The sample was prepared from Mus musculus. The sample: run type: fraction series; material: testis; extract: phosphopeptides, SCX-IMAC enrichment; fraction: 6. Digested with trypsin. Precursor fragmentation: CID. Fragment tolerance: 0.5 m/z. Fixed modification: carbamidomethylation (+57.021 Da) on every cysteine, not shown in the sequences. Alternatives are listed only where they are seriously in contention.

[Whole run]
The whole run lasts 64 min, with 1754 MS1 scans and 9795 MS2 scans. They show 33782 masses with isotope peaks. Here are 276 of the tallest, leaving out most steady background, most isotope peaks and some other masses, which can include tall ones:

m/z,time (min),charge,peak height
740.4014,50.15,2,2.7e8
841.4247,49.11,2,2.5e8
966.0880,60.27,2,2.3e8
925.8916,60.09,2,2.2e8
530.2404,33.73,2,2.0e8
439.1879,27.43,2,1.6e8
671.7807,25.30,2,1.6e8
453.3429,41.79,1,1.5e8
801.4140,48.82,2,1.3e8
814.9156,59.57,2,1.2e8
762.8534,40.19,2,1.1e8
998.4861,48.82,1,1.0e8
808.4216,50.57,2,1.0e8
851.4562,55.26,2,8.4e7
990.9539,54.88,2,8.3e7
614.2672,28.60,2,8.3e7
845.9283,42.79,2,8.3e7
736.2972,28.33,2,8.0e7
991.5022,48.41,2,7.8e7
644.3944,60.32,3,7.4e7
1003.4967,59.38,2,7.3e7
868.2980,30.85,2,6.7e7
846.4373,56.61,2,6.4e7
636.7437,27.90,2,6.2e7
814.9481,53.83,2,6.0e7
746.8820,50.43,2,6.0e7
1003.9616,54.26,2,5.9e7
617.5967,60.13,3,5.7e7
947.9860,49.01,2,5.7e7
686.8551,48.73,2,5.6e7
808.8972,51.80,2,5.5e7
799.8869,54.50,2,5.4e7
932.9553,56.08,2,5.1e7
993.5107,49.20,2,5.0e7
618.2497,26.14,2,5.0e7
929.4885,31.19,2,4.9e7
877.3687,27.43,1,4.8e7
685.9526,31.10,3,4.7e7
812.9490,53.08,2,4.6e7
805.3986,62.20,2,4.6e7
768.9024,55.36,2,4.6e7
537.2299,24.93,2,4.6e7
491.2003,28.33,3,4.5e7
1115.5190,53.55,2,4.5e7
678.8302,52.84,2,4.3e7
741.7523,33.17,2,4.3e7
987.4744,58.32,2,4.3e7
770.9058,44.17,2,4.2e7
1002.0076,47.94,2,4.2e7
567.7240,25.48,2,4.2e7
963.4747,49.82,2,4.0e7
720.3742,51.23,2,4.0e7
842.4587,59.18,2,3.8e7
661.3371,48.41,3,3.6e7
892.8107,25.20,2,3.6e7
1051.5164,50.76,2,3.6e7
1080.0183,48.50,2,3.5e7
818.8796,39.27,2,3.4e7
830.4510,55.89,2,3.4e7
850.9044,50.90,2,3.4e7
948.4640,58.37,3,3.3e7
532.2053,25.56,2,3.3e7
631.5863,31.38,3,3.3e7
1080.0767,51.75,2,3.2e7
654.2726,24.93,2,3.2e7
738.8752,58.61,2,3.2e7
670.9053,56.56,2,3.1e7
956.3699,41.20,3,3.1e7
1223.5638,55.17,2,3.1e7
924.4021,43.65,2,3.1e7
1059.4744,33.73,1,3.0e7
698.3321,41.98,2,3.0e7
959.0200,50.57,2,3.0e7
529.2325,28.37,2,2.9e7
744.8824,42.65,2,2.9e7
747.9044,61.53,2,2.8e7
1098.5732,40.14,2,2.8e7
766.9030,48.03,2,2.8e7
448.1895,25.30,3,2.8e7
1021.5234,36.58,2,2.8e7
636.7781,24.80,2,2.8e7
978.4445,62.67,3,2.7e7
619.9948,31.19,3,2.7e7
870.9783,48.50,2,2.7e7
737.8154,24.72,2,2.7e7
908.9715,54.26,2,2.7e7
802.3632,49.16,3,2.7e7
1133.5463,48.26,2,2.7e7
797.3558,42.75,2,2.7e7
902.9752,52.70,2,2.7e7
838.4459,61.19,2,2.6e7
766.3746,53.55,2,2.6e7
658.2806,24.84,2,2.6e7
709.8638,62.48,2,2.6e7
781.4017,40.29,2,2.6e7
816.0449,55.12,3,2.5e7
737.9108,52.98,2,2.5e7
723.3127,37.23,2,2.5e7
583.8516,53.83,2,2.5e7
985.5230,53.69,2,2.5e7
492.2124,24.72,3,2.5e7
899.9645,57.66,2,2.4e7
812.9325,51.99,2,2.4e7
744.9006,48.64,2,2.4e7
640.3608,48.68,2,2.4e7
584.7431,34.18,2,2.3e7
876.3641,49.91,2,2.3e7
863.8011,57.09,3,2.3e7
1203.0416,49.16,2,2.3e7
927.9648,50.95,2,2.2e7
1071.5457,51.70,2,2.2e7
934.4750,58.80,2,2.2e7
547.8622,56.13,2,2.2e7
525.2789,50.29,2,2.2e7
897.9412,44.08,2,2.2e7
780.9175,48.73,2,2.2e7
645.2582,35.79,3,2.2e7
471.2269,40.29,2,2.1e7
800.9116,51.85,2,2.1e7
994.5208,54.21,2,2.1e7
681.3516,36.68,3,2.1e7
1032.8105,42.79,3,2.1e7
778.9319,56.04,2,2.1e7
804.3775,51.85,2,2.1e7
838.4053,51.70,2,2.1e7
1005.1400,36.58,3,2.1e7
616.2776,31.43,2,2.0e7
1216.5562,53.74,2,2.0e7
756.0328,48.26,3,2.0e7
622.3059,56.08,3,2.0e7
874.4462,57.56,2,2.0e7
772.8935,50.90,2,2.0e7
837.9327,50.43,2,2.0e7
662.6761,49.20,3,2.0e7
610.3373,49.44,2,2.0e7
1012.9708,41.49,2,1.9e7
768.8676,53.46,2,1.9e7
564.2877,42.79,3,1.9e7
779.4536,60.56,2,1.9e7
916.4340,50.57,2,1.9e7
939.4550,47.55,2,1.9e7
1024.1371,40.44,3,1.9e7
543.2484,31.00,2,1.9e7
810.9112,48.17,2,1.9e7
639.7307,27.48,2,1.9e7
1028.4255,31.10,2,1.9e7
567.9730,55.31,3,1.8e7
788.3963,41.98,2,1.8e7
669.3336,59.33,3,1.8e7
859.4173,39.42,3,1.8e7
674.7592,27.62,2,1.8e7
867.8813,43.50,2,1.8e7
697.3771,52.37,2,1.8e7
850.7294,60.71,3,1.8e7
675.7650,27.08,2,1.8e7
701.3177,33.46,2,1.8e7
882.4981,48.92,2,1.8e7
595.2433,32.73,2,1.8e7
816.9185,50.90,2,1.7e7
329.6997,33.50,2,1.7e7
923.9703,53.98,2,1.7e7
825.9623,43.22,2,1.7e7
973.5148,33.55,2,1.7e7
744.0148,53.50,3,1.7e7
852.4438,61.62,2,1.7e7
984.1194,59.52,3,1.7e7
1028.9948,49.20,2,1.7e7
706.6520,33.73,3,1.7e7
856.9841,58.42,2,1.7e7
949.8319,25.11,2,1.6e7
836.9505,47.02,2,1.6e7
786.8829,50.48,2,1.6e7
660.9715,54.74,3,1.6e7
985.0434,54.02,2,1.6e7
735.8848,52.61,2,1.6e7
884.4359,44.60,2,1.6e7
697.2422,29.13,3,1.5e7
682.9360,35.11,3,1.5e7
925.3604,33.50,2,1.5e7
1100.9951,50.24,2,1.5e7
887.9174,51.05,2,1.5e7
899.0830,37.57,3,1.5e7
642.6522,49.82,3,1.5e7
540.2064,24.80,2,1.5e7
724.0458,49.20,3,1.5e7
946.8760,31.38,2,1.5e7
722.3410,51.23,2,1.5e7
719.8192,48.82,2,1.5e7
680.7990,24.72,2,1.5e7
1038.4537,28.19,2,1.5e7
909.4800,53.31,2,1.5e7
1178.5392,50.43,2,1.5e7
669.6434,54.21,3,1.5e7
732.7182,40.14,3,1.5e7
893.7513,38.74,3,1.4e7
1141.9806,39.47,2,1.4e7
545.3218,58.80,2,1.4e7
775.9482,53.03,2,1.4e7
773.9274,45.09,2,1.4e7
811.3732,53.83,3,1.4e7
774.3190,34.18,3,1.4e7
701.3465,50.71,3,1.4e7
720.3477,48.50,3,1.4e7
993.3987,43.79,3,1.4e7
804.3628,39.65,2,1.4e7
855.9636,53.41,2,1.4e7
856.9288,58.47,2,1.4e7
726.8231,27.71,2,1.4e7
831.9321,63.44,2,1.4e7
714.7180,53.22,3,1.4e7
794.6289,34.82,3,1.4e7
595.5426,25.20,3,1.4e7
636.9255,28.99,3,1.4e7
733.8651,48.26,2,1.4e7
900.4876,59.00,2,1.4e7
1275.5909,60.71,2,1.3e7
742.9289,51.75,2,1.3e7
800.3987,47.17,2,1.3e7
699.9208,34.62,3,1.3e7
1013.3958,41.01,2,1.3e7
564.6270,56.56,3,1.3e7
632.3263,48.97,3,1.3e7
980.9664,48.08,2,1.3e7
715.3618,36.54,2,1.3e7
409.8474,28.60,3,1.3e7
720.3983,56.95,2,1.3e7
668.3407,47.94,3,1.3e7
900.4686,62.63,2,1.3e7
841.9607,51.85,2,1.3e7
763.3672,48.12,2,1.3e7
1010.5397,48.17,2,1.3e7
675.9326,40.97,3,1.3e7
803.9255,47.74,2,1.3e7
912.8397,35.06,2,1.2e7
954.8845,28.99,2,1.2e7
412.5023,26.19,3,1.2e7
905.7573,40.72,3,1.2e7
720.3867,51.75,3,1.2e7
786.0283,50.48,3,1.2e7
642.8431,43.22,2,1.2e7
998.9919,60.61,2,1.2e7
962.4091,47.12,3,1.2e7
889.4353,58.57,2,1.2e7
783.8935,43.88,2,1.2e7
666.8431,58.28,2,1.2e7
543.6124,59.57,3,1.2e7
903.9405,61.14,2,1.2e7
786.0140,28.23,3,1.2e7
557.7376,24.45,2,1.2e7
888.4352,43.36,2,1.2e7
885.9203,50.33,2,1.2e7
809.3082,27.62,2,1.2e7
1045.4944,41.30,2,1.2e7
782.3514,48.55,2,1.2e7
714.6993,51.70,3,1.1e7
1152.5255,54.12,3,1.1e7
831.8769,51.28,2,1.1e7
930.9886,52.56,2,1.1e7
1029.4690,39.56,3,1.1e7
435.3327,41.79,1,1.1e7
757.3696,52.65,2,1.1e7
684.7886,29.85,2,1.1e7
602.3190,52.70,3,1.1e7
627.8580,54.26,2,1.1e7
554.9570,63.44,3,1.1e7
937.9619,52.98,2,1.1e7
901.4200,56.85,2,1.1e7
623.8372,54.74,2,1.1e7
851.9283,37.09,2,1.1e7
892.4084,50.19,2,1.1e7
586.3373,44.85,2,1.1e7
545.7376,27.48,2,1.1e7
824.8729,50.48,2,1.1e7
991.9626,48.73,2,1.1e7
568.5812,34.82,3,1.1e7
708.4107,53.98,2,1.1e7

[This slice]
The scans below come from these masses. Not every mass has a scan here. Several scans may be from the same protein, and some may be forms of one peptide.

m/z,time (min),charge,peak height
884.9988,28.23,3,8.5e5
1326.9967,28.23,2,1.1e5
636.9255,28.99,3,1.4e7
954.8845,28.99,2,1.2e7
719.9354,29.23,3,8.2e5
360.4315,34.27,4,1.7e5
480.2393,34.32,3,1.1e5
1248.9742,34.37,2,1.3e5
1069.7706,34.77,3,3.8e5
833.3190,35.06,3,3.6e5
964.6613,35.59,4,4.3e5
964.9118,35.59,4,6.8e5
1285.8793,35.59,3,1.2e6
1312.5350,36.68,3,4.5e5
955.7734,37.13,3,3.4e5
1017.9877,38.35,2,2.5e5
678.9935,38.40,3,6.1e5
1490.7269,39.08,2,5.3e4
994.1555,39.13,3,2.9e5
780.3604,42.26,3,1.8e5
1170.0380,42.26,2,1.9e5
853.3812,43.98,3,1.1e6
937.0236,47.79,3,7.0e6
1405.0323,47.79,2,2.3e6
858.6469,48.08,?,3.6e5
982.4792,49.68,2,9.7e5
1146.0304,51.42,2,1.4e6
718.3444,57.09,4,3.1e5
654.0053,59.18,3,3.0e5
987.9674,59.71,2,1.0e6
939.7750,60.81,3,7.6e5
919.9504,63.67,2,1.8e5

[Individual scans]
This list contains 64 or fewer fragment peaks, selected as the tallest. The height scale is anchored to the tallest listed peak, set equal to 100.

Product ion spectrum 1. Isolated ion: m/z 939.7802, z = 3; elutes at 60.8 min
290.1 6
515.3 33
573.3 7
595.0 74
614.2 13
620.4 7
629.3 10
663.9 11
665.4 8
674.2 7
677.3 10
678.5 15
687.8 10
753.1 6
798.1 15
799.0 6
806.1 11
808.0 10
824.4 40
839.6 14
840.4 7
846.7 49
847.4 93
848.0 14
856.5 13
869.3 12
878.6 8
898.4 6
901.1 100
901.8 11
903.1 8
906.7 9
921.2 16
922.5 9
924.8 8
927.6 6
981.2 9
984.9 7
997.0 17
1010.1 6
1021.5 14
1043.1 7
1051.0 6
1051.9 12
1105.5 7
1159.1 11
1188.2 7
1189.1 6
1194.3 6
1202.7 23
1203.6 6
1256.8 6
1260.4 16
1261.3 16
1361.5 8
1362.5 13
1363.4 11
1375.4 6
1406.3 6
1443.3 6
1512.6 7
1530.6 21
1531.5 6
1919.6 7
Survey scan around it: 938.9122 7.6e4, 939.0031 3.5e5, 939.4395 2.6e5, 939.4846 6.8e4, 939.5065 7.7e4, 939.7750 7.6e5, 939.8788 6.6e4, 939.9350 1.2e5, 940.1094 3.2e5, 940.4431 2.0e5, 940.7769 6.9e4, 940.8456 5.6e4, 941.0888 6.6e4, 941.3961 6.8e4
Fragment annotation:
620.4	y5
677.3	y6
824.4	y7
595.0	y11^2+
678.5	y12^2+
856.5	y15^2+
1051.0	y18^2+
1202.7	y21^2+
1260.4	y22^2+
1105.5	b10
687.8	b12^2+
997.0	b18^2+
629.3	y12-H3PO4^2+
847.4	y15-H2O^2+
984.9	y17-H2O^2+
1530.6	b14-H3PO4
806.1	b14-H2O^2+
1021.5	b19-H3PO4^2+
1159.1	y20^2+ or b22-H3PO4^2+
1531.5	b14-H3PO4 13C
Sequences that fit:
- ALLDSSENCDRLSS[+79.9663]PPGLFGAFNIR with an M+1 precursor - fairly high, 95%
Source protein: Regulation of nuclear pre-mRNA domain-containing protein 2 (Rprd2, Q6NXI6)

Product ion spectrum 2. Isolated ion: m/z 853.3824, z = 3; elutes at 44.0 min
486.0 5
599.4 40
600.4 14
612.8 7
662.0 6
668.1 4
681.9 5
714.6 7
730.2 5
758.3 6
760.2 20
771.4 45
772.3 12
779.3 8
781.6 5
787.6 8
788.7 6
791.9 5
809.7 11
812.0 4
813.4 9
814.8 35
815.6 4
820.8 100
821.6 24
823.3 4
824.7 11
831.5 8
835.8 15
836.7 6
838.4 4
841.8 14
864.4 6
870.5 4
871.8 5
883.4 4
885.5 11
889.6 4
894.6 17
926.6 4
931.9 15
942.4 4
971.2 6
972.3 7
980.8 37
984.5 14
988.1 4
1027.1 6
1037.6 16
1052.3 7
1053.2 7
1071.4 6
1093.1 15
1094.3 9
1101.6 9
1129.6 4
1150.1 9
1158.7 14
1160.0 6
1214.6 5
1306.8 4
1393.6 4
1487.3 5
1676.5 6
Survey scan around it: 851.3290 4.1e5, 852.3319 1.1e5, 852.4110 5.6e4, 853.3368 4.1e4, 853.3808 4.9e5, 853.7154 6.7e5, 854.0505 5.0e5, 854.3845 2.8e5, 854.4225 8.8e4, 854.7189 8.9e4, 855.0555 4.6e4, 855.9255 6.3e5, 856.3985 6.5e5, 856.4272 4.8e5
Fragment annotation:
599.4	y5
771.4	y7
870.5	y8
984.5	y9
1071.4	y10
864.4	y15^2+
1101.6	y19^2+
1158.7	y20^2+
486.0	b5
1487.3	b13
787.6	b14^2+
894.6	b16^2+
980.8	b18^2+
988.1	y18-H3PO4^2+
813.4	b8-H2O
942.4	b9-H2O
835.8	b15-H2O^2+
885.5	b16-H2O^2+
931.9	b18-H3PO4^2+
1150.1	b21^2+ or y20-H2O^2+
820.8	prec-H3PO4^3+
600.4	y5 13C
772.3	y7 13C
Sequences that fit:
- LGADESEEEGRS[+79.9663]FSNVGDPEIIK - low, 50%
- LGADES[+79.9663]EEEGRSFSNVGDPEIIK - very low, 30%
- LGADESEEEGRSFS[+79.9663]NVGDPEIIK - very low, 15%
These differ only in where the modification sits.
Source protein: Nardilysin (Nrdc, Q8BHG1)

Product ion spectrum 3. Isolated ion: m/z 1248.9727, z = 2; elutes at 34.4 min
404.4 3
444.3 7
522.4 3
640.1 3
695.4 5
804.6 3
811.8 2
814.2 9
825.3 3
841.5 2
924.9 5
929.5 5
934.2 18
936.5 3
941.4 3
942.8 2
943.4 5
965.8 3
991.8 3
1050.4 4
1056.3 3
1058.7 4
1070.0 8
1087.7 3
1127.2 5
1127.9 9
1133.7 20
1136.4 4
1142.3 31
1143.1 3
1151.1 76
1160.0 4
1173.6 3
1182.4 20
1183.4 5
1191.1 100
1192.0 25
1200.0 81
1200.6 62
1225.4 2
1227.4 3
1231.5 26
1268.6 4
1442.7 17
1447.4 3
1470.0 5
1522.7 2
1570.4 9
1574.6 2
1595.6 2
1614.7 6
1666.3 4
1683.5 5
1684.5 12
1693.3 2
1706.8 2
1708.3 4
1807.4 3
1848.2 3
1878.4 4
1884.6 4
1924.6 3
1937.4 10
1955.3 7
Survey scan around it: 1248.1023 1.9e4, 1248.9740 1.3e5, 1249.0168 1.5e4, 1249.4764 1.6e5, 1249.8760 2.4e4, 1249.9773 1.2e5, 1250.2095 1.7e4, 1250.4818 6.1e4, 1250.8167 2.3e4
Fragment annotation:
444.3	y3
814.2	y7
929.5	y8
1058.7	y9
1225.4	y10
941.4	b9
1056.3	b10
1683.5	b15
695.4	y6-H2O
1595.6	y14-H2O
934.2	y17-H2O^2+
1200.0	prec-H3PO4^2+
Sequences that fit:
- NESS[+79.9663]DSALGDSES[+79.9663]EDTGPDIRR - very low, 25%
- NES[+79.9663]SDSALGDSES[+79.9663]EDTGPDIRR - very low, 20%
- NESS[+79.9663]DSALGDS[+79.9663]ESEDTGPDIRR - very low, 20%
- NES[+79.9663]SDSALGDS[+79.9663]ESEDTGPDIRR - very low, 20%
- other - very low, 15%
These differ only in where the modification sits.
Source protein: Folliculin-interacting protein 1 (Fnip1, Q68FD7), if the peptide is right

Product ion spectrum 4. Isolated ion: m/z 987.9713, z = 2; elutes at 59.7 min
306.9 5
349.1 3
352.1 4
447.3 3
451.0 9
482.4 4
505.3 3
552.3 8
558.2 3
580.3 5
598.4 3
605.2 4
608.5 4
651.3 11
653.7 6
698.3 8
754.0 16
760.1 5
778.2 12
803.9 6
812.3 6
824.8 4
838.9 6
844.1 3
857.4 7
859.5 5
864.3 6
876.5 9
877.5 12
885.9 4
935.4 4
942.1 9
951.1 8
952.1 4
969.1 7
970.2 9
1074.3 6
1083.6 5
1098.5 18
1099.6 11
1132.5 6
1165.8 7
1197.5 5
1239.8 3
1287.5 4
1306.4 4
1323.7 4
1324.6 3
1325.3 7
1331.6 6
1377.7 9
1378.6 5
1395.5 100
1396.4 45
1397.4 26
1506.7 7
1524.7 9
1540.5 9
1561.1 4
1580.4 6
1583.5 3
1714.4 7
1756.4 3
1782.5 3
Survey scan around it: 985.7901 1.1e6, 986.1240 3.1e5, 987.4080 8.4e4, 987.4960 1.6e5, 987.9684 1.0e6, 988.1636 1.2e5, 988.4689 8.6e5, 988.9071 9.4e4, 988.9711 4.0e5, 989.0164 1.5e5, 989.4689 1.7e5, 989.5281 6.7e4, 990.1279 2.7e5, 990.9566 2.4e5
Fragment annotation:
651.3	y5
864.3	y7
1098.5	y9
1395.5	y12
698.3	y12^2+
1524.7	y13
812.3	y14^2+
885.9	y15^2+
352.1	b3
451.0	b4
580.3	b5
778.2	b7
877.5	b8
1540.5	b14
1377.7	y12-H2O
754.0	y13-H2O^2+
552.3	a5
1099.6	y9 13C
1396.4	y12 13C
Sequences that fit:
- GFFVQ[+0.9840]PTVFSNVTDEMR - high, 99%
Source protein: Aldehyde dehydrogenase 1A1 (Aldh1a1, P24549) (or a close relative)

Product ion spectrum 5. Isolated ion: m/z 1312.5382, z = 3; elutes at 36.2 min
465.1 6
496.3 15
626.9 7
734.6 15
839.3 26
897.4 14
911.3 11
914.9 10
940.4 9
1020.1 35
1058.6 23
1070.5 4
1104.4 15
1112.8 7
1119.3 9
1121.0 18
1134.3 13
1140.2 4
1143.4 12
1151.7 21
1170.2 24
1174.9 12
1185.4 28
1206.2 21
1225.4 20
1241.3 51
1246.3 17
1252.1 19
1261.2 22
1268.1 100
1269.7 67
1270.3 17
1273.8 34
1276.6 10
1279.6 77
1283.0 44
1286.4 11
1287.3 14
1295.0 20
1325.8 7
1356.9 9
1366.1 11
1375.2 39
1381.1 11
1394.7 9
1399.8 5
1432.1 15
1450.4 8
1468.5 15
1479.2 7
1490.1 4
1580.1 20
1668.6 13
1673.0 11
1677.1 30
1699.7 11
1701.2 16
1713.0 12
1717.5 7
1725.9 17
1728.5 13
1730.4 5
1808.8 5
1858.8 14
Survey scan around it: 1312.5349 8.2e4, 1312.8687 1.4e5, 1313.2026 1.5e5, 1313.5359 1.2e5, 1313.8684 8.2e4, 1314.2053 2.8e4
Fragment annotation:
1399.8	y12
1808.8	y15
1020.1	y17^2+
1170.2	y20^2+
1270.3	y22^2+
1375.2	y24^2+
1490.1	y26^2+
1668.6	y29^2+
1174.9	y31^3+
1246.3	y33^3+
1058.6	b10
1121.0	y20-H3PO4^2+
1325.8	y24-H3PO4^2+
1366.1	y24-H2O^2+
1713.0	y31-H3PO4^2+
839.3	b8-NH3
940.4	b9-NH3 or b18-H2O^2+
1185.4	b22^2+ or y21-H3PO4^2+
1468.5	y13-H3PO4 or b14
1279.6	prec-H3PO4^3+
Sequences that fit:
- QADVADQQTTELPAENGETENQS[+79.9663]PASEEEKEAKS[+79.9663]D - very low, 35%
- QADVADQQTTELPAENGETENQS[+79.9663]PAS[+79.9663]EEEKEAKSD - very low, 25%
- QADVADQQTTELPAENGET[+79.9663]ENQS[+79.9663]PASEEEKEAKSD - very low, 15%
- QADVADQQTTELPAENGETENQSPAS[+79.9663]EEEKEAKS[+79.9663]D - very low, 5%
- other - very low, 20%
These differ only in where the modification sits.
Source protein: Non-histone chromosomal protein HMG-14 (Hmgn1, P18608), if the peptide is right

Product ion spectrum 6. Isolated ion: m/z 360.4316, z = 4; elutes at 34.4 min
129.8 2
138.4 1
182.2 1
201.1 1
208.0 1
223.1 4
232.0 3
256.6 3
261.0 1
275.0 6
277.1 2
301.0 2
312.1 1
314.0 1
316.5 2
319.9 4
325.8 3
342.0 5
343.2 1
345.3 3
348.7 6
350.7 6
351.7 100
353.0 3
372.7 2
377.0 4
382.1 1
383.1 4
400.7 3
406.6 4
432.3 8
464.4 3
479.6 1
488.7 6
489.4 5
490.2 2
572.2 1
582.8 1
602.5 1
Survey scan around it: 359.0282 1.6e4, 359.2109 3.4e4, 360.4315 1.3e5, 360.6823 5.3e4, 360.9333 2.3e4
Fragment annotation:
464.4	y3
432.3	y6^2+
275.0	b2
Sequences that fit:
- HHSTIVYHWMK - high, 99%
Source protein: Regulation of nuclear pre-mRNA domain-containing protein 2 (Rprd2, Q6NXI6)

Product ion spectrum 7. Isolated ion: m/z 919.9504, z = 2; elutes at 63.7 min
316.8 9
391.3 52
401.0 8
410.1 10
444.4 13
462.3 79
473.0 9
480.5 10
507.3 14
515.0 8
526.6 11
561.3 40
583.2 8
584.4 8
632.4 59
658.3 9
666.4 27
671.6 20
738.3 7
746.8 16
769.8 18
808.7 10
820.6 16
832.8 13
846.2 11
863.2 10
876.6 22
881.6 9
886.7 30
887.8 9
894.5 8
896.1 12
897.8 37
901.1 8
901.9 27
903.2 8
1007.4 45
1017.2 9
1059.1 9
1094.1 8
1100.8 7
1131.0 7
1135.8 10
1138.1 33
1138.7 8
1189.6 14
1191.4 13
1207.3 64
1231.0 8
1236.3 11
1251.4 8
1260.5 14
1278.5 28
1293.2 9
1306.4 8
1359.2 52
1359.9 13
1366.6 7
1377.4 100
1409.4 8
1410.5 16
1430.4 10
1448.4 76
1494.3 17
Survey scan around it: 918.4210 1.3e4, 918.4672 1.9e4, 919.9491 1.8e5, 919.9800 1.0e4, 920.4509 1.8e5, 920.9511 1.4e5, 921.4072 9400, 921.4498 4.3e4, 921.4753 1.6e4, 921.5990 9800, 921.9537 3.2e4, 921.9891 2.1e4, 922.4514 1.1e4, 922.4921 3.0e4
Fragment annotation:
391.3	y3
462.3	y4
561.3	y5
632.4	y6
876.6	y8
1007.4	y9
1138.7	y10
1251.4	y11
1366.6	y12
473.0	b5
1207.3	b11
1278.5	b12
1377.4	b13
1448.4	b14
1260.5	b12-H2O
Sequences that fit:
- ADGTQDLMMMIAVAPFK - high, 99%
Source protein: Glutathione S-transferase A4 (Gsta4, P24472)

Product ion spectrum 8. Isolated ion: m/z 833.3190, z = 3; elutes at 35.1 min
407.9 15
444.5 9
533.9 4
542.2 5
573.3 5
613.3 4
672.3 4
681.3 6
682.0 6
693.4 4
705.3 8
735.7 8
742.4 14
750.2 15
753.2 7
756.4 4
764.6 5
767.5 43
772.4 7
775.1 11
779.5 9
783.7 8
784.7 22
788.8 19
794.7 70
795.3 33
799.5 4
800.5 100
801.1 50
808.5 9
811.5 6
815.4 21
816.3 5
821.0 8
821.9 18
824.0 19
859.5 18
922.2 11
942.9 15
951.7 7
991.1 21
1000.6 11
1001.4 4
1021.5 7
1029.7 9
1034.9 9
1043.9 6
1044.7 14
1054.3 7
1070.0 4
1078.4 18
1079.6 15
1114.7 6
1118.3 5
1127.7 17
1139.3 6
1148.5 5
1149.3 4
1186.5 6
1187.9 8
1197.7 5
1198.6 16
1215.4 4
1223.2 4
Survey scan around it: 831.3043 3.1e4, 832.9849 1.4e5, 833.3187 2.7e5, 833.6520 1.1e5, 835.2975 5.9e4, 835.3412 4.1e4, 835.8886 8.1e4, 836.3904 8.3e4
Fragment annotation:
444.5	y3
407.9	y7^2+
681.3	y12^2+
767.5	y14^2+
824.0	y15^2+
859.5	y16^2+
942.9	y17^2+
1000.6	y18^2+
1043.9	y19^2+
1127.7	y20^2+
795.3	y21^3+
613.3	b5
1021.5	b9
784.7	b14^2+
1078.4	y20-H3PO4^2+
753.2	b7-H3PO4
735.7	b14-H3PO4^2+
1034.9	b20-H3PO4^2+ or y19-H2O^2+
800.5	prec-H3PO4^3+
Sequences that fit:
- NES[+79.9663]SDS[+79.9663]ALGDSESEDTGPDIRR with an M+1 precursor - low, 50%
- NESS[+79.9663]DS[+79.9663]ALGDSESEDTGPDIRR with an M+1 precursor - low, 45%
These differ only in where the modification sits.
Source protein: Folliculin-interacting protein 1 (Fnip1, Q68FD7)

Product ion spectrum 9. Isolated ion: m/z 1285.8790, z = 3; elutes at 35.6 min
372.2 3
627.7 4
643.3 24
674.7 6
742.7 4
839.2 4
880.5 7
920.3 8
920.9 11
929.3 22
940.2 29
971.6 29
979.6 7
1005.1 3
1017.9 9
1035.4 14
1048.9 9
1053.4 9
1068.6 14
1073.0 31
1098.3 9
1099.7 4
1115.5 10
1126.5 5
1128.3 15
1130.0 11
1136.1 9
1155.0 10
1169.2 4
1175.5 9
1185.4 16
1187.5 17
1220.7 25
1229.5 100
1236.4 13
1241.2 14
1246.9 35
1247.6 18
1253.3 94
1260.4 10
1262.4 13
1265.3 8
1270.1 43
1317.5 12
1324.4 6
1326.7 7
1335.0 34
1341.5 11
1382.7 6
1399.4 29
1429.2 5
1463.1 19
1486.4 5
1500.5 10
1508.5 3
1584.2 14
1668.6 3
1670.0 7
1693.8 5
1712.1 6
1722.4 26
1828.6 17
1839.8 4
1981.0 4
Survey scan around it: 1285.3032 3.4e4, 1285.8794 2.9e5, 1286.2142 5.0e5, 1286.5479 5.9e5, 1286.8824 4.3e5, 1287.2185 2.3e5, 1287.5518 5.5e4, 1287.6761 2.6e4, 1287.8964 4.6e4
Fragment annotation:
1486.4	y13
1073.0	y19^2+
1130.0	y20^2+
1335.0	y24^2+
1399.4	y25^2+
1500.5	y27^2+
1828.6	y33^2+
1187.5	b11
1317.5	b24^2+
1839.8	y16-H2O
880.5	y16-H3PO4^2+
1035.4	y18-H2O^2+
839.2	b8-NH3
1693.8	b16-H2O
1981.0	b19-H2O
1670.0	b31-H3PO4^2+
929.3	y16^2+ or a9
1185.4	b22^2+ or y21-H2O^2+
1253.3	prec-H3PO4^3+
Sequences that fit:
- QADVADQQTTELPAENGETENQS[+79.9663]PASEEEKEAKSD - fairly high, 85%
- other - very low, 15%
Source protein: Non-histone chromosomal protein HMG-14 (Hmgn1, P18608)

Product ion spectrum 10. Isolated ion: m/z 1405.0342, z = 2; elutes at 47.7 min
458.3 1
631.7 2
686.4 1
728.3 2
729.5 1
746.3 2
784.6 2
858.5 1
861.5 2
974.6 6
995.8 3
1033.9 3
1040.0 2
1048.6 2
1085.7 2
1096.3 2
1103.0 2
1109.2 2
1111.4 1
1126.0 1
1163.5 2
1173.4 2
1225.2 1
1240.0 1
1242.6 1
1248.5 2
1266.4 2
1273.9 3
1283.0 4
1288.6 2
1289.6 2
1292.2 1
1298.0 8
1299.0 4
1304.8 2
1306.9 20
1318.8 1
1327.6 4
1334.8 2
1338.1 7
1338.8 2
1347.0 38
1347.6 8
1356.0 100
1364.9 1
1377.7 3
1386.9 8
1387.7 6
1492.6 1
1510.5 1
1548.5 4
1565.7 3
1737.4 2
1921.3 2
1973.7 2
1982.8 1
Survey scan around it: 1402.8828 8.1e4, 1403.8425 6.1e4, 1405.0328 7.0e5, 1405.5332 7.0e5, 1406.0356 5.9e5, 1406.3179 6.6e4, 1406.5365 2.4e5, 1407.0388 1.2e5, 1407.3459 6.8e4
Fragment annotation:
746.3	y6
974.6	y8
1548.5	y12
1173.4	y18^2+
728.3	y6-H2O
1565.7	y13-H3PO4
995.8	y16-H3PO4^2+
1163.5	b10-H3PO4
1737.4	b14-H3PO4
1283.0	b21-H3PO4^2+
1356.0	prec-H3PO4^2+
729.5	y6-H2O 13C
Sequences that fit:
- NTFTAWS[+79.9663]EEDS[+79.9663]DYEIDDRDVNK - fairly high, 85%
- NTFT[+79.9663]AWSEEDS[+79.9663]DYEIDDRDVNK - very low, 5%
These differ only in where the modification sits.
Source protein: La-related protein 1 (Larp1, Q6ZQ58)

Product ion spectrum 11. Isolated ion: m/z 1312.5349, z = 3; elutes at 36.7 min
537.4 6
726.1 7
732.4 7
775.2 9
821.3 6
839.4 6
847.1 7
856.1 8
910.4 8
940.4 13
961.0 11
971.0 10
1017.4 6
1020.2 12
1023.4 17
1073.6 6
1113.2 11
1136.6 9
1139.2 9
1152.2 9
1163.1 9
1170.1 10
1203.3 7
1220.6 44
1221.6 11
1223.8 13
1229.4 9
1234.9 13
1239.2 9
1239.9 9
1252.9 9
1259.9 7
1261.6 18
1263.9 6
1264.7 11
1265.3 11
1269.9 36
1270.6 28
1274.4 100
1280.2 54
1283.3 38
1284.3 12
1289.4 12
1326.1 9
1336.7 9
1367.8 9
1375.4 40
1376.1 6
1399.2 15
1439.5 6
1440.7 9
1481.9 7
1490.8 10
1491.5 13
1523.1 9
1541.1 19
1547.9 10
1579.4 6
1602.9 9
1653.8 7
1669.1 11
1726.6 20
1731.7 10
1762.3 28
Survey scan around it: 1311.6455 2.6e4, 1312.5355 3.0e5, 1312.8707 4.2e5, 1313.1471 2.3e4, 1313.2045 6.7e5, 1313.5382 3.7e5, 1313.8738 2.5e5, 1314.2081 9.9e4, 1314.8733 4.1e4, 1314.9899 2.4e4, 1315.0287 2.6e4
Fragment annotation:
1020.2	y17^2+
1170.1	y20^2+
1234.9	y21^2+
1375.4	y24^2+
1439.5	y25^2+
1669.1	y29^2+
1726.6	y30^2+
971.0	y17-H3PO4^2+
1326.1	y24-H3PO4^2+
839.4	b8-NH3
1259.9	b23-H2O^2+
1440.7	a14
940.4	b9-NH3 or b18-H2O^2+
1113.2	y19^2+ or y29^3+
1269.9	y22^2+ or y34^3+
1541.1	b29-H3PO4^2+ or y27^2+
1280.2	prec-H3PO4^3+
Sequences that fit:
- QADVADQQTTELPAENGETENQS[+79.9663]PASEEEKEAKS[+79.9663]D - very low, 35%
- QADVADQQTTELPAENGETENQS[+79.9663]PAS[+79.9663]EEEKEAKSD - very low, 20%
- QADVADQQTTELPAENGET[+79.9663]ENQS[+79.9663]PASEEEKEAKSD - very low, 15%
- QADVADQQTTELPAENGET[+79.9663]ENQSPASEEEKEAKS[+79.9663]D - very low, 5%
- other - very low, 25%
These differ only in where the modification sits.
Source protein: Non-histone chromosomal protein HMG-14 (Hmgn1, P18608), if the peptide is right

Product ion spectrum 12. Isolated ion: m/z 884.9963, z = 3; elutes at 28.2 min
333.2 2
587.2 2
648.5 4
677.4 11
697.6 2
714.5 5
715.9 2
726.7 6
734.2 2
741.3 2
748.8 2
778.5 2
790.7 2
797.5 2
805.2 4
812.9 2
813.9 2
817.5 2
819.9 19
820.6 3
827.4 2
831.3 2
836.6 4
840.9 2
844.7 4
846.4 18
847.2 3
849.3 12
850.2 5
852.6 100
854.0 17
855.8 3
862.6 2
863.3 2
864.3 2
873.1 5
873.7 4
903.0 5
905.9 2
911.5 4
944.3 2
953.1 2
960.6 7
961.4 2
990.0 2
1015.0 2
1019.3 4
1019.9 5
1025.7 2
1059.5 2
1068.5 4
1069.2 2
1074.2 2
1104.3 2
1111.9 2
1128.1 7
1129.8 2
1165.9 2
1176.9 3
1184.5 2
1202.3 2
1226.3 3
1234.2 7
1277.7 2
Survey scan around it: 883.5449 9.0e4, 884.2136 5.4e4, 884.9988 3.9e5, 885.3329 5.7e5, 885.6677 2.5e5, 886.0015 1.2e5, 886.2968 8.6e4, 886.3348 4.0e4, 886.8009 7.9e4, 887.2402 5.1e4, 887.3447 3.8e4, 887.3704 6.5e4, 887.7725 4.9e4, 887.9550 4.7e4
Fragment annotation:
333.2	y3
944.3	y8
1226.3	y10
903.0	y16^2+
960.6	y17^2+
1068.5	y19^2+
1234.2	y22^2+
849.3	b8
714.5	b14^2+
677.4	y13-H3PO4^2+
741.3	y14-H3PO4^2+
854.0	y16-H3PO4^2+
911.5	y17-H3PO4^2+
831.3	b8-H2O
1184.5	b11-H2O
748.8	b15-H3PO4^2+
990.0	b19-H3PO4^2+
846.4	y8-H3PO4 or b16-H2O^2+
852.6	prec-H3PO4^3+
850.2	b8 13C
Sequences that fit:
- VSDSESEDPQKGPAS[+79.9663]DS[+79.9663]EAEDASR - fairly high, 90%
- VSDSESEDPQKGPAS[+79.9663]DSEAEDAS[+79.9663]R - very low, 10%
These differ only in where the modification sits.
Source protein: Protein IWS1 homolog (Iws1, Q8C1D8)

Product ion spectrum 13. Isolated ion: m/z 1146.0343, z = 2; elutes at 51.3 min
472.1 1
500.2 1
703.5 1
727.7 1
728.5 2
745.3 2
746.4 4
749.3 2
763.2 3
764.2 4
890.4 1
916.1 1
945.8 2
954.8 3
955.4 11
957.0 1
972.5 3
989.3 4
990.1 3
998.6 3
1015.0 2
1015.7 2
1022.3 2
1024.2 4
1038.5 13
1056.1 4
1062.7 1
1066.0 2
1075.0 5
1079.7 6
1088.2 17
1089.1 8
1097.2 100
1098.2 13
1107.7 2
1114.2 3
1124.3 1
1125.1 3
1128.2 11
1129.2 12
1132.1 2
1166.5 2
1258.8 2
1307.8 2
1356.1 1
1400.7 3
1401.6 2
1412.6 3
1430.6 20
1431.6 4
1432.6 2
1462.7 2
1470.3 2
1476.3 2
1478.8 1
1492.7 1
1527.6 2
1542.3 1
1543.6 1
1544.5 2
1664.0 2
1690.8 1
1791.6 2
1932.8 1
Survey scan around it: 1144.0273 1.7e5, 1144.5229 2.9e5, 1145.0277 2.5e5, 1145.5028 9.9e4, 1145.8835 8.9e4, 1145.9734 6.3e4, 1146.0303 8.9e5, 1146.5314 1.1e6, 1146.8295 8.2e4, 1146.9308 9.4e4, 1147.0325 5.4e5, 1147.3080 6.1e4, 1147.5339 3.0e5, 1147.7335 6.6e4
Fragment annotation:
1430.6	y13
955.4	y17^2+
1038.5	y18^2+
1412.6	y13-H2O
1024.2	b19-H3PO4^2+
1097.2	prec-H3PO4^2+
1431.6	y13 13C
Sequences that fit:
- TNS[+79.9663]MSFLPVVKEEAEESSVK - very low, 30%
- TNSMS[+79.9663]FLPVVKEEAEESSVK - very low, 20%
- TNSMSFLPVVKEEAEESS[+79.9663]VK - very low, 15%
- T[+79.9663]NSMSFLPVVKEEAEESSVK - very low, 10%
- other - very low, 25%
These differ only in where the modification sits.
Source protein: Nesprin-2 (Syne2, Q6ZWQ0), if the peptide is right

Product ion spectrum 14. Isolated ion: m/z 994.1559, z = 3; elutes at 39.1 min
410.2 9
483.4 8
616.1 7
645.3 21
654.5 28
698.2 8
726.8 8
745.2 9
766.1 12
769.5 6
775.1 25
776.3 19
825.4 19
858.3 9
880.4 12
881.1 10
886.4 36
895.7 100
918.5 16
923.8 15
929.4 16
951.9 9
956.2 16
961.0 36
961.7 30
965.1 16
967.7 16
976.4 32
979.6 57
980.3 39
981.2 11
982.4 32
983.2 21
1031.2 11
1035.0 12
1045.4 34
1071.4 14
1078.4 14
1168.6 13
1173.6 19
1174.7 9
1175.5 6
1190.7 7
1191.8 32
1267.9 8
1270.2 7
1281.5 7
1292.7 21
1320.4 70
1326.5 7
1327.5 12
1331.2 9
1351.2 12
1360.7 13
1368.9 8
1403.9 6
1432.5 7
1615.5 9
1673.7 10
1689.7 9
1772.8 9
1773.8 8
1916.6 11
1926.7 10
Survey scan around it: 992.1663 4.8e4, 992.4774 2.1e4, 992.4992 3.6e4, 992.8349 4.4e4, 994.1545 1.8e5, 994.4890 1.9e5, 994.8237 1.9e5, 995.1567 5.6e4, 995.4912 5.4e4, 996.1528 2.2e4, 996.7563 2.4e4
Fragment annotation:
825.4	y9
698.2	y16^2+
726.8	y17^2+
775.1	y18^2+
895.7	y21^2+
951.9	y22^2+
1168.6	y27^2+
1326.5	y30^2+
645.3	b6
410.2	b8^2+
1191.8	b12
1432.5	b15
1673.7	b18
886.4	b19^2+
1035.0	b23^2+
1772.8	y21-NH3
1173.6	b12-H2O
1327.5	b14-H2O
1078.4	b11 or b24^2+
1174.7	b12-H2O 13C
1773.8	y21-NH3 13C
Sequences that fit:
- TNLTSQSSATSLPGSPGSPGSPGSPGSPGSVPK - fairly high, 90%
Source protein: Serine/threonine-protein phosphatase 4 regulatory subunit 3A (Ppp4r3a, Q6P2K6)

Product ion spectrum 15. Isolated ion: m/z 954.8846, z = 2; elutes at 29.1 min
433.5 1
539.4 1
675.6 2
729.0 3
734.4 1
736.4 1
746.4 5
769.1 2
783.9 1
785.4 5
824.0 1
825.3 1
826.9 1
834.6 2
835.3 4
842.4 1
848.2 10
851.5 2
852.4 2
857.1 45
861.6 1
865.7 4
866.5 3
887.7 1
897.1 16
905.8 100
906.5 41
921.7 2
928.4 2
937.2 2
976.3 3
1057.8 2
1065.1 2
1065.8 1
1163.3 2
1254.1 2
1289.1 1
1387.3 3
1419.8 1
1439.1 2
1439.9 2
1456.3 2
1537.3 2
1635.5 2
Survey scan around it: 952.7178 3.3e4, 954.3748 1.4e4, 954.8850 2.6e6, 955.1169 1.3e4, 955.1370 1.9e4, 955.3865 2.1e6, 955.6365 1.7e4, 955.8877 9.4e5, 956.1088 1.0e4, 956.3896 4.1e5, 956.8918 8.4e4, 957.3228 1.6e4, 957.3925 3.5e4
Fragment annotation:
746.4	y8
976.3	y10
1163.3	b10
1537.3	y14-NH3
729.0	y14-H3PO4^2+
785.4	y15-H3PO4^2+
539.4	b6-H3PO4
835.3	b8-H3PO4
905.8	prec-H3PO4^2+
Sequences that fit:
- AAVLS[+79.9663]DS[+79.9663]EDDAGNASAKK - high, 99%
Source protein: Protein IWS1 homolog (Iws1, Q8C1D8)

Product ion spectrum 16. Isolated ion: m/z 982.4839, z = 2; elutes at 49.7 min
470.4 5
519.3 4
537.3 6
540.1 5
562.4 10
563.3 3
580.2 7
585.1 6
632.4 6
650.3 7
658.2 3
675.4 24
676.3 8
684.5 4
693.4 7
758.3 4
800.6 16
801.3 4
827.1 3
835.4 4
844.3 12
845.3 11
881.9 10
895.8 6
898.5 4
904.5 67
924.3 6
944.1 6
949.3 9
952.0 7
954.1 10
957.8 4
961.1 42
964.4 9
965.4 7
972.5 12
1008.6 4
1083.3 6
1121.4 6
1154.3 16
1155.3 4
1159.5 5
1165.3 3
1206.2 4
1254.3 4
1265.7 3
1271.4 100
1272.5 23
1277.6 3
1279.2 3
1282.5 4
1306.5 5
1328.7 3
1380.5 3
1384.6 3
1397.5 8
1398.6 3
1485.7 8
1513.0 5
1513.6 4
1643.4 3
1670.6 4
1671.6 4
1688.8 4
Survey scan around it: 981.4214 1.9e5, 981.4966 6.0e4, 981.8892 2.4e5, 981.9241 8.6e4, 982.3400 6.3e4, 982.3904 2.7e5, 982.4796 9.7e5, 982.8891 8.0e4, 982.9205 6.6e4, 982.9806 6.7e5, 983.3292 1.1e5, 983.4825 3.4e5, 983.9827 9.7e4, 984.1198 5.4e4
Fragment annotation:
800.6	y6
972.5	y8
1271.4	y11
1384.6	y12
1485.7	y13
904.5	y16^2+
580.2	b5
693.4	b6
1277.6	b12
1688.8	b15
898.5	y7-NH3
562.4	b5-H2O
675.4	b6-H2O
964.4	a9
1272.5	y11 13C
Sequences that fit:
- [+43.0058]-IHGQTIPSDGDIFTYTR - fairly high, 90%
Source protein: Aldehyde dehydrogenase 1A1 (Aldh1a1, P24549)

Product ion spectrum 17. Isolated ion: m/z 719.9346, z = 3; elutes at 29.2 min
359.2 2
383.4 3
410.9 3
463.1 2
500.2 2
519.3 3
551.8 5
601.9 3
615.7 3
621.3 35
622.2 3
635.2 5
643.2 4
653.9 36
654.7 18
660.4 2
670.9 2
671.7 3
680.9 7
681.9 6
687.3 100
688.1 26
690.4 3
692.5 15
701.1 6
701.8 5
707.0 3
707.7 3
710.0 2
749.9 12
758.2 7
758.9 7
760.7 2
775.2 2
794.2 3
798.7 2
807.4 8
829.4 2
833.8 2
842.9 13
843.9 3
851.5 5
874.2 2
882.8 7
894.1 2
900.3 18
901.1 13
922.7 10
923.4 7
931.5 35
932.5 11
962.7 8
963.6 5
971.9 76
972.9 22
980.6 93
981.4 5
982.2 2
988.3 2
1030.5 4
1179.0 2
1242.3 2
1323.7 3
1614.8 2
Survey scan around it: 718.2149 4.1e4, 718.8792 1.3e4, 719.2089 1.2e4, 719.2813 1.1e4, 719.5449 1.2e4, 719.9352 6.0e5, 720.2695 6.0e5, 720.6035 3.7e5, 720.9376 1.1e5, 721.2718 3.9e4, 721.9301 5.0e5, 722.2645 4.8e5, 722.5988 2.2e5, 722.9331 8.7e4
Fragment annotation:
621.3	y6
692.5	y12^2+
749.9	y13^2+
807.4	y14^2+
842.9	y15^2+
900.3	y16^2+
980.6	y17^2+
653.9	y17^3+
359.2	b3
660.4	b6
775.2	b7
701.1	y13-H3PO4^2+
851.5	y16-H3PO4^2+
931.5	y17-H3PO4^2+
670.9	b12-H3PO4^2+
687.3	prec-H3PO4^3+
622.2	y6 13C
Sequences that fit:
- VVCDADDS[+79.9663]DS[+79.9663]DVVSDKSGK - medium, 65%
- VVCDADDS[+79.9663]DSDVVSDKS[+79.9663]GK - very low, 10%
- VVCDADDS[+79.9663]DSDVVS[+79.9663]DKSGK - very low, 5%
- other - very low, 20%
These differ only in where the modification sits.
Source protein: Protein IWS1 homolog (Iws1, Q8C1D8), if the peptide is right

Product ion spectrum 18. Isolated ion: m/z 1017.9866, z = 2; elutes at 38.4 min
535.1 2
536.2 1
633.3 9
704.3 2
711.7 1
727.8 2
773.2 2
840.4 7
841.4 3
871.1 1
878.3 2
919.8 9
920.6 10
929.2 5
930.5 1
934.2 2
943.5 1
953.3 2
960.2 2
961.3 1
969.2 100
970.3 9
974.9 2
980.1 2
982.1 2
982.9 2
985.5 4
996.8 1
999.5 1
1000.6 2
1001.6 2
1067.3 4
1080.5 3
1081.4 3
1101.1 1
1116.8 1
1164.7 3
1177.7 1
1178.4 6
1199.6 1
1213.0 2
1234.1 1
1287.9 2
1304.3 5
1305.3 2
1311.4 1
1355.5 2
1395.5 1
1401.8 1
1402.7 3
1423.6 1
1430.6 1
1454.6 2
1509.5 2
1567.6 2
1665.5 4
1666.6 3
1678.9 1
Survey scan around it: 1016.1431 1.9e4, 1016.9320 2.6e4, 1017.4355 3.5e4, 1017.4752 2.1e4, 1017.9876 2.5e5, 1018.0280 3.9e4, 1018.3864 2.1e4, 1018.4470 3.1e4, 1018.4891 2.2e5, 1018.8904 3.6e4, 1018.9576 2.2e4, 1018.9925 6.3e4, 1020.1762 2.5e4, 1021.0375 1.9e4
Fragment annotation:
633.3	y5
1067.3	y9
840.4	b7
1164.7	b10
1402.7	b12
535.1	y5-H3PO4
773.2	y7-H3PO4
1178.4	y10-NH3
1401.8	b13-H3PO4
1665.5	b15-H3PO4
969.2	prec-H3PO4^2+
841.4	b7 13C
1666.6	b15-H3PO4 13C
Sequences that fit:
- ILQEKLDQPVS[+79.9663]APPS[+79.9663]PR - high, 99%
Source protein: Coiled-coil domain-containing protein 6 (Ccdc6, D3YZP9)

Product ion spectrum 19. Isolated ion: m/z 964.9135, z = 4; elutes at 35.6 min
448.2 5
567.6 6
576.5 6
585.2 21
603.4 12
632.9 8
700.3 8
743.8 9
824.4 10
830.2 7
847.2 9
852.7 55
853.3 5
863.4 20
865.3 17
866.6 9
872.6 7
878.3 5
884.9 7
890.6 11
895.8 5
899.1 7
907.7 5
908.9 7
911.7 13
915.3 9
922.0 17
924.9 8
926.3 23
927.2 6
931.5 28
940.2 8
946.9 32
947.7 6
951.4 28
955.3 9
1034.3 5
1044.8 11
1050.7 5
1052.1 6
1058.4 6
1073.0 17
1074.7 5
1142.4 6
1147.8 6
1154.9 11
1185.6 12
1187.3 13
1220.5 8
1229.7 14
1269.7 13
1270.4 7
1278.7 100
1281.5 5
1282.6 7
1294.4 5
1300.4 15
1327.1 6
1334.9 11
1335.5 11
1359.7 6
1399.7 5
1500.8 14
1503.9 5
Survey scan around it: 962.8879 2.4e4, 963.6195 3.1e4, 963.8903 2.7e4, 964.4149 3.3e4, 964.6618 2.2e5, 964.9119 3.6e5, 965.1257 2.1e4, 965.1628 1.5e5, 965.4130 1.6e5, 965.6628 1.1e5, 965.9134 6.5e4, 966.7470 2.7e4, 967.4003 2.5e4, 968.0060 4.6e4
Fragment annotation:
743.8	y13^2+
1044.8	y18^2+
1073.0	y19^2+
1278.7	y23^2+
852.7	y23^3+
1334.9	y24^2+
890.6	y24^3+
1500.8	y27^2+
1058.4	b10
1300.4	b12
1269.7	y23-H2O^2+
1282.6	b12-H2O
700.3	y12^2+ or a7
1185.6	b22^2+ or y21-H2O^2+
1187.3	b11 or y33-H3PO4^3+
Sequences that fit:
- QADVADQQTTELPAENGETENQSPASEEEKEAKS[+79.9663]D with an M+1 precursor - very low, 30%
- QADVADQQTTELPAENGETENQSPAS[+79.9663]EEEKEAKSD with an M+1 precursor - very low, 25%
- QADVADQQTTELPAENGETENQS[+79.9663]PASEEEKEAKSD with an M+1 precursor - very low, 20%
- QADVADQQTTELPAENGETEN[+0.9840]QSPASEEEKEAKS[+79.9663]D - very low, 10%
- other - very low, 15%
Source protein: Non-histone chromosomal protein HMG-14 (Hmgn1, P18608), if the peptide is right

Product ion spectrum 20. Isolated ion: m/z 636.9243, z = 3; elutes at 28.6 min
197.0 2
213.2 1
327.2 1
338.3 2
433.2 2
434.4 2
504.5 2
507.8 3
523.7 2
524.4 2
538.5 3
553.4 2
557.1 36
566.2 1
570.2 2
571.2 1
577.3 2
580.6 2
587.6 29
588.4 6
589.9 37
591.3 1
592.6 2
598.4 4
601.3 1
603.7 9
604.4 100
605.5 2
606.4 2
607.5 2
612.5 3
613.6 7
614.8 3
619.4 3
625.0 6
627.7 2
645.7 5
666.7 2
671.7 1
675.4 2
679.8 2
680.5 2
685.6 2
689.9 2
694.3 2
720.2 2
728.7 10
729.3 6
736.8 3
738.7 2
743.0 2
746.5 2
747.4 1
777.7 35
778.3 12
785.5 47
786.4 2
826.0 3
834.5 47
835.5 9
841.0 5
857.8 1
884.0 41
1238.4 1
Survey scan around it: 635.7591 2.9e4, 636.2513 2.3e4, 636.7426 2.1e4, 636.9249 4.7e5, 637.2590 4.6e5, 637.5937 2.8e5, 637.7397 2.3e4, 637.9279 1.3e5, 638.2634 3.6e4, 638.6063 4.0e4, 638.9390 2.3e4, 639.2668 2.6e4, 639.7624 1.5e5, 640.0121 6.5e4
Fragment annotation:
504.5	y5
777.7	y14^2+
834.5	y15^2+
884.0	y16^2+
589.9	y16^3+
587.6	y12-H3PO4^2+
728.7	y14-H3PO4^2+
785.5	y15-H3PO4^2+
604.4	prec-H3PO4^3+
Sequences that fit:
- AAVLS[+79.9663]DS[+79.9663]EDDAGNASAKK - high, 99%
Source protein: Protein IWS1 homolog (Iws1, Q8C1D8)

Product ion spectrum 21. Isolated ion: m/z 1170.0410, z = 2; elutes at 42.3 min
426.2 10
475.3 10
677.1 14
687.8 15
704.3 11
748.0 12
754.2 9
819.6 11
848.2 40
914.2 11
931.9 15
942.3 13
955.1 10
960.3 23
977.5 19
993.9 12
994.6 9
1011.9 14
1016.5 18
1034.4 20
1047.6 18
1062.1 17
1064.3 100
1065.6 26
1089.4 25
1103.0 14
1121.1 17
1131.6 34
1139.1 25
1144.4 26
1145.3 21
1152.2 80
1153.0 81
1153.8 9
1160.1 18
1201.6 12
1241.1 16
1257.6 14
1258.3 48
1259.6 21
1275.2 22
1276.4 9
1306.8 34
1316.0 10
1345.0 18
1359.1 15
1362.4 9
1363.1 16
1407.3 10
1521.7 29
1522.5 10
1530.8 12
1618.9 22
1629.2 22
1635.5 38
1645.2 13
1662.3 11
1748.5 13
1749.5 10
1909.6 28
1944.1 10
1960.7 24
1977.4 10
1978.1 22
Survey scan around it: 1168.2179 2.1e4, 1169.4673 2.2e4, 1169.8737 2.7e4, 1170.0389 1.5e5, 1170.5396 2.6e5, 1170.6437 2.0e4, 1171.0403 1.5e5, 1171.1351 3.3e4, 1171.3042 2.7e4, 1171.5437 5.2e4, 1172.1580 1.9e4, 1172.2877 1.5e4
Fragment annotation:
475.3	y4
677.1	y6
848.2	y8
977.5	y9
1064.3	y10
1306.8	y12
1521.7	y14
1635.5	y15
1748.5	y16
955.1	y17^2+
1062.1	y19^2+
704.3	b6
1362.4	b12
960.3	y9-NH3
914.2	b8-H2O
1016.5	b9-NH3
1144.4	b10-H2O
1257.6	b11-H2O
1960.7	b18-NH3
1145.3	b10-H2O 13C
1749.5	y16 13C
Sequences that fit:
- TDTLCLNNTEISENGSDLSQK - high, 99%
Source protein: Ankycorbin (Rai14, Q9EP71)

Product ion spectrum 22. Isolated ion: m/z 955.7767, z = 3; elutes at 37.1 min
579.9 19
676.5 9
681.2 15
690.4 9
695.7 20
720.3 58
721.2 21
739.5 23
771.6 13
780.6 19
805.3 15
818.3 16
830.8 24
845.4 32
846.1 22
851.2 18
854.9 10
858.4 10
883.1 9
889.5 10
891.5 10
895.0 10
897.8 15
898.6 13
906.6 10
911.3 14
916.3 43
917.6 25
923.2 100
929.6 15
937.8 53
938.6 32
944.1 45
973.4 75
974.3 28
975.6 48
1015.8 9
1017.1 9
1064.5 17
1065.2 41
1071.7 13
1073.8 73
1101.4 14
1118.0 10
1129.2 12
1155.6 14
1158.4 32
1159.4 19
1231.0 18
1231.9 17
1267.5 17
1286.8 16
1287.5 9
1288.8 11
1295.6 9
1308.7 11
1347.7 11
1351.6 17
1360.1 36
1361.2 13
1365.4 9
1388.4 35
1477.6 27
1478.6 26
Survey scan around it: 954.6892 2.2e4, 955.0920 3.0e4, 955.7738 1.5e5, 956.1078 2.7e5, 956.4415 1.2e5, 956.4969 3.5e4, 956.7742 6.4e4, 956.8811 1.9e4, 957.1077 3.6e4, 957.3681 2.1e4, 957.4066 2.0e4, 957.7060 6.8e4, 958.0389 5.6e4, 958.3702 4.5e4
Fragment annotation:
720.3	y6
916.3	y8
973.4	y9
1101.4	y10
1158.4	y11
579.9	y11^2+
1287.5	y12
1388.4	y13
830.8	y16^2+
895.0	y17^2+
1071.7	y20^2+
1477.6	b13
739.5	b13^2+
854.9	b15^2+
883.1	b16^2+
975.6	b18^2+
1073.8	b20^2+
1231.0	b23^2+
1295.6	b24^2+
1360.1	b25^2+
690.4	b13-H3PO4^2+
805.3	b15-H3PO4^2+
897.8	b17-H3PO4^2+
1064.5	b20-H2O^2+
845.4	b15-H2O^2+ or y23-H2O^3+
923.2	prec-H3PO4^3+
721.2	y6 13C
974.3	y9 13C
1159.4	y11 13C
1478.6	b13 13C
Sequences that fit:
- LTVENS[+79.9663]PKQETGITEGQGPVGEEEEK - fairly high, 85%
- LT[+79.9663]VENSPKQETGITEGQGPVGEEEEK - very low, 15%
These differ only in where the modification sits.
Source protein: Density-regulated protein (Denr, Q9CQJ6)

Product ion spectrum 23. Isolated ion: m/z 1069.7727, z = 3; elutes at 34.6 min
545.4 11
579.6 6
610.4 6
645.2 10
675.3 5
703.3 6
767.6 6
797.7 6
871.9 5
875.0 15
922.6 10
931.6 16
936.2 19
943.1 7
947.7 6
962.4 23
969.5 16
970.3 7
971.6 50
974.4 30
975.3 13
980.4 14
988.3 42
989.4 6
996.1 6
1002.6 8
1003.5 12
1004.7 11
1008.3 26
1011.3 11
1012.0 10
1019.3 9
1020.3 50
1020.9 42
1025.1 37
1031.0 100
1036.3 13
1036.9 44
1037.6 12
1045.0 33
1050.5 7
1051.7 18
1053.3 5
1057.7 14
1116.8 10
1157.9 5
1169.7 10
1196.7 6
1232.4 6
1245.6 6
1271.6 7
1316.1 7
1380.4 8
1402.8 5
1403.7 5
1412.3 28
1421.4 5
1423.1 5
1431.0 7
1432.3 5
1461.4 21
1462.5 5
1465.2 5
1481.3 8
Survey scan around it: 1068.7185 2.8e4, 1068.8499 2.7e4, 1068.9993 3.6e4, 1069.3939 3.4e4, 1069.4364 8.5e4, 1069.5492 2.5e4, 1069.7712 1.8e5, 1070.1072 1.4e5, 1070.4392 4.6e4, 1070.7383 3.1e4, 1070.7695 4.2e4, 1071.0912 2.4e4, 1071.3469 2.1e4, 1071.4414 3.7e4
Fragment annotation:
645.2	y12^2+
767.6	y14^2+
875.0	y16^2+
1045.0	y19^2+
1461.4	y27^2+
974.4	y27^3+
1008.3	y28^3+
1232.4	b12
1481.3	b28^2+
675.3	y6-NH3
971.6	y9-NH3
1020.3	b11-H3PO4
1050.5	b20-H2O^2+
1432.3	b28-H3PO4^2+
962.4	a9
1019.3	a10
545.4	y10^2+ or y5-H2O
988.3	y9 or y18^2+
1412.3	y27-H3PO4^2+ or y26^2+
1036.9	prec-H3PO4^3+
Sequences that fit:
- ALTPDS[+79.9663]ASS[+79.9663]GANPESQEDAETPAKEDSDVK with an M+1 precursor - very low, 20%
- ALT[+79.9663]PDSASS[+79.9663]GANPESQEDAETPAKEDSDVK with an M+1 precursor - very low, 15%
- ALTPDS[+79.9663]AS[+79.9663]SGANPESQEDAETPAKEDSDVK with an M+1 precursor - very low, 15%
- ALTPDSAS[+79.9663]S[+79.9663]GANPESQEDAETPAKEDSDVK with an M+1 precursor - very low, 15%
- other - very low, 35%
These differ only in where the modification sits.
Source protein: Pleckstrin homology domain-containing family O member 2 (Plekho2, Q8K124), if the peptide is right

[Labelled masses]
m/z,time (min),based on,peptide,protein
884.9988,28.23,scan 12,VSDSESEDPQKGPAS[+79.9663]DS[+79.9663]EAEDASR (site uncertain),Iws1
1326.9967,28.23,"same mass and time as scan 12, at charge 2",VSDSESEDPQKGPAS[+79.9663]DS[+79.9663]EAEDASR (site uncertain),Iws1
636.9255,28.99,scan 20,AAVLS[+79.9663]DS[+79.9663]EDDAGNASAKK,Iws1
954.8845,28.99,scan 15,AAVLS[+79.9663]DS[+79.9663]EDDAGNASAKK,Iws1
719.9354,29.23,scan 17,VVCDADDS[+79.9663]DS[+79.9663]DVVSDKSGK (uncertain),"Iws1, if the peptide is right"
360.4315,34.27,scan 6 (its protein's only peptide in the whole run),HHSTIVYHWMK,Rprd2 (rests on one peptide)
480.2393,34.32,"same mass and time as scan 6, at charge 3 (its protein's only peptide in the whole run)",HHSTIVYHWMK,Rprd2 (rests on one peptide)
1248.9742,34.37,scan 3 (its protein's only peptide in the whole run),NESS[+79.9663]DSALGDSES[+79.9663]EDTGPDIRR (only a guess),"Fnip1, if the peptide is right (rests on one peptide)"
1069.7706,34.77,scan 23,ALTPDS[+79.9663]ASS[+79.9663]GANPESQEDAETPAKEDSDVK with an M+1 precursor (only a guess),"Plekho2, if the peptide is right"
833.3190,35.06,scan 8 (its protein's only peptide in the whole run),NES[+79.9663]SDS[+79.9663]ALGDSESEDTGPDIRR with an M+1 precursor (site uncertain),Fnip1 (rests on one peptide)
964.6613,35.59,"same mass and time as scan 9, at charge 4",QADVADQQTTELPAENGETENQS[+79.9663]PASEEEKEAKSD,Hmgn1
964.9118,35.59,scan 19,QADVADQQTTELPAENGETENQSPASEEEKEAKS[+79.9663]D with an M+1 precursor (only a guess),"Hmgn1, if the peptide is right"
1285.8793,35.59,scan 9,QADVADQQTTELPAENGETENQS[+79.9663]PASEEEKEAKSD,Hmgn1
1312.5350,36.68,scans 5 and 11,QADVADQQTTELPAENGETENQS[+79.9663]PASEEEKEAKS[+79.9663]D (only a guess),"Hmgn1, if the peptide is right"
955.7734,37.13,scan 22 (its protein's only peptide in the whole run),LTVENS[+79.9663]PKQETGITEGQGPVGEEEEK (site uncertain),Denr (rests on one peptide)
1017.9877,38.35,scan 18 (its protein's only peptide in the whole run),ILQEKLDQPVS[+79.9663]APPS[+79.9663]PR,Ccdc6 (rests on one peptide)
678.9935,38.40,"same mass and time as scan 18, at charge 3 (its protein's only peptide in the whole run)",ILQEKLDQPVS[+79.9663]APPS[+79.9663]PR,Ccdc6 (rests on one peptide)
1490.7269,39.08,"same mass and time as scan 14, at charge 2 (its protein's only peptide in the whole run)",TNLTSQSSATSLPGSPGSPGSPGSPGSPGSVPK,Ppp4r3a (rests on one peptide)
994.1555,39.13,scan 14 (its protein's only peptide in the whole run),TNLTSQSSATSLPGSPGSPGSPGSPGSPGSVPK,Ppp4r3a (rests on one peptide)
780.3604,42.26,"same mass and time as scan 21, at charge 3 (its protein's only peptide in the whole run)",TDTLCLNNTEISENGSDLSQK,Rai14 (rests on one peptide)
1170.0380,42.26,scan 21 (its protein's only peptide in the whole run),TDTLCLNNTEISENGSDLSQK,Rai14 (rests on one peptide)
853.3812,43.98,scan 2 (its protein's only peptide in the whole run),LGADESEEEGRS[+79.9663]FSNVGDPEIIK (site uncertain),Nrdc (rests on one peptide)
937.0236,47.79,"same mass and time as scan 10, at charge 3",NTFTAWS[+79.9663]EEDS[+79.9663]DYEIDDRDVNK (site uncertain),Larp1
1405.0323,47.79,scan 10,NTFTAWS[+79.9663]EEDS[+79.9663]DYEIDDRDVNK (site uncertain),Larp1
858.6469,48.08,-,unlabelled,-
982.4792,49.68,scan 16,[+43.0058]-IHGQTIPSDGDIFTYTR,Aldh1a1
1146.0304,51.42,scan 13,TNS[+79.9663]MSFLPVVKEEAEESSVK (only a guess),"Syne2, if the peptide is right"
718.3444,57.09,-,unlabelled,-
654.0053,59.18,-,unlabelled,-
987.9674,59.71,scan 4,GFFVQ[+0.9840]PTVFSNVTDEMR,Aldh1a1 (or a close relative)
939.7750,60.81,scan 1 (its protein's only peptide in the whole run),ALLDSSENCDRLSS[+79.9663]PPGLFGAFNIR with an M+1 precursor,Rprd2 (rests on one peptide)
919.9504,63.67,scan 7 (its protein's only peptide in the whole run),ADGTQDLMMMIAVAPFK,Gsta4 (rests on one peptide)

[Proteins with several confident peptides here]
- Scans 1 and 6: 2 peptides of Regulation of nuclear pre-mRNA domain-containing protein 2 (Rprd2, Q6NXI6). These scans cover residues 54-64 and 914-938 of its 1469 residues.
- Scans 4 and 16: 2 peptides of Aldehyde dehydrogenase 1A1 (Aldh1a1, P24549). These scans cover residues 140-156 and 379-395 of its 501 residues. 1 of the peptides could also come from a close relative.
- Scans 12, 15 and 20: 2 peptides of Protein IWS1 homolog (Iws1, Q8C1D8). These scans cover residues 247-270 and 339-356 of its 766 residues. Scan 17 may belong here too.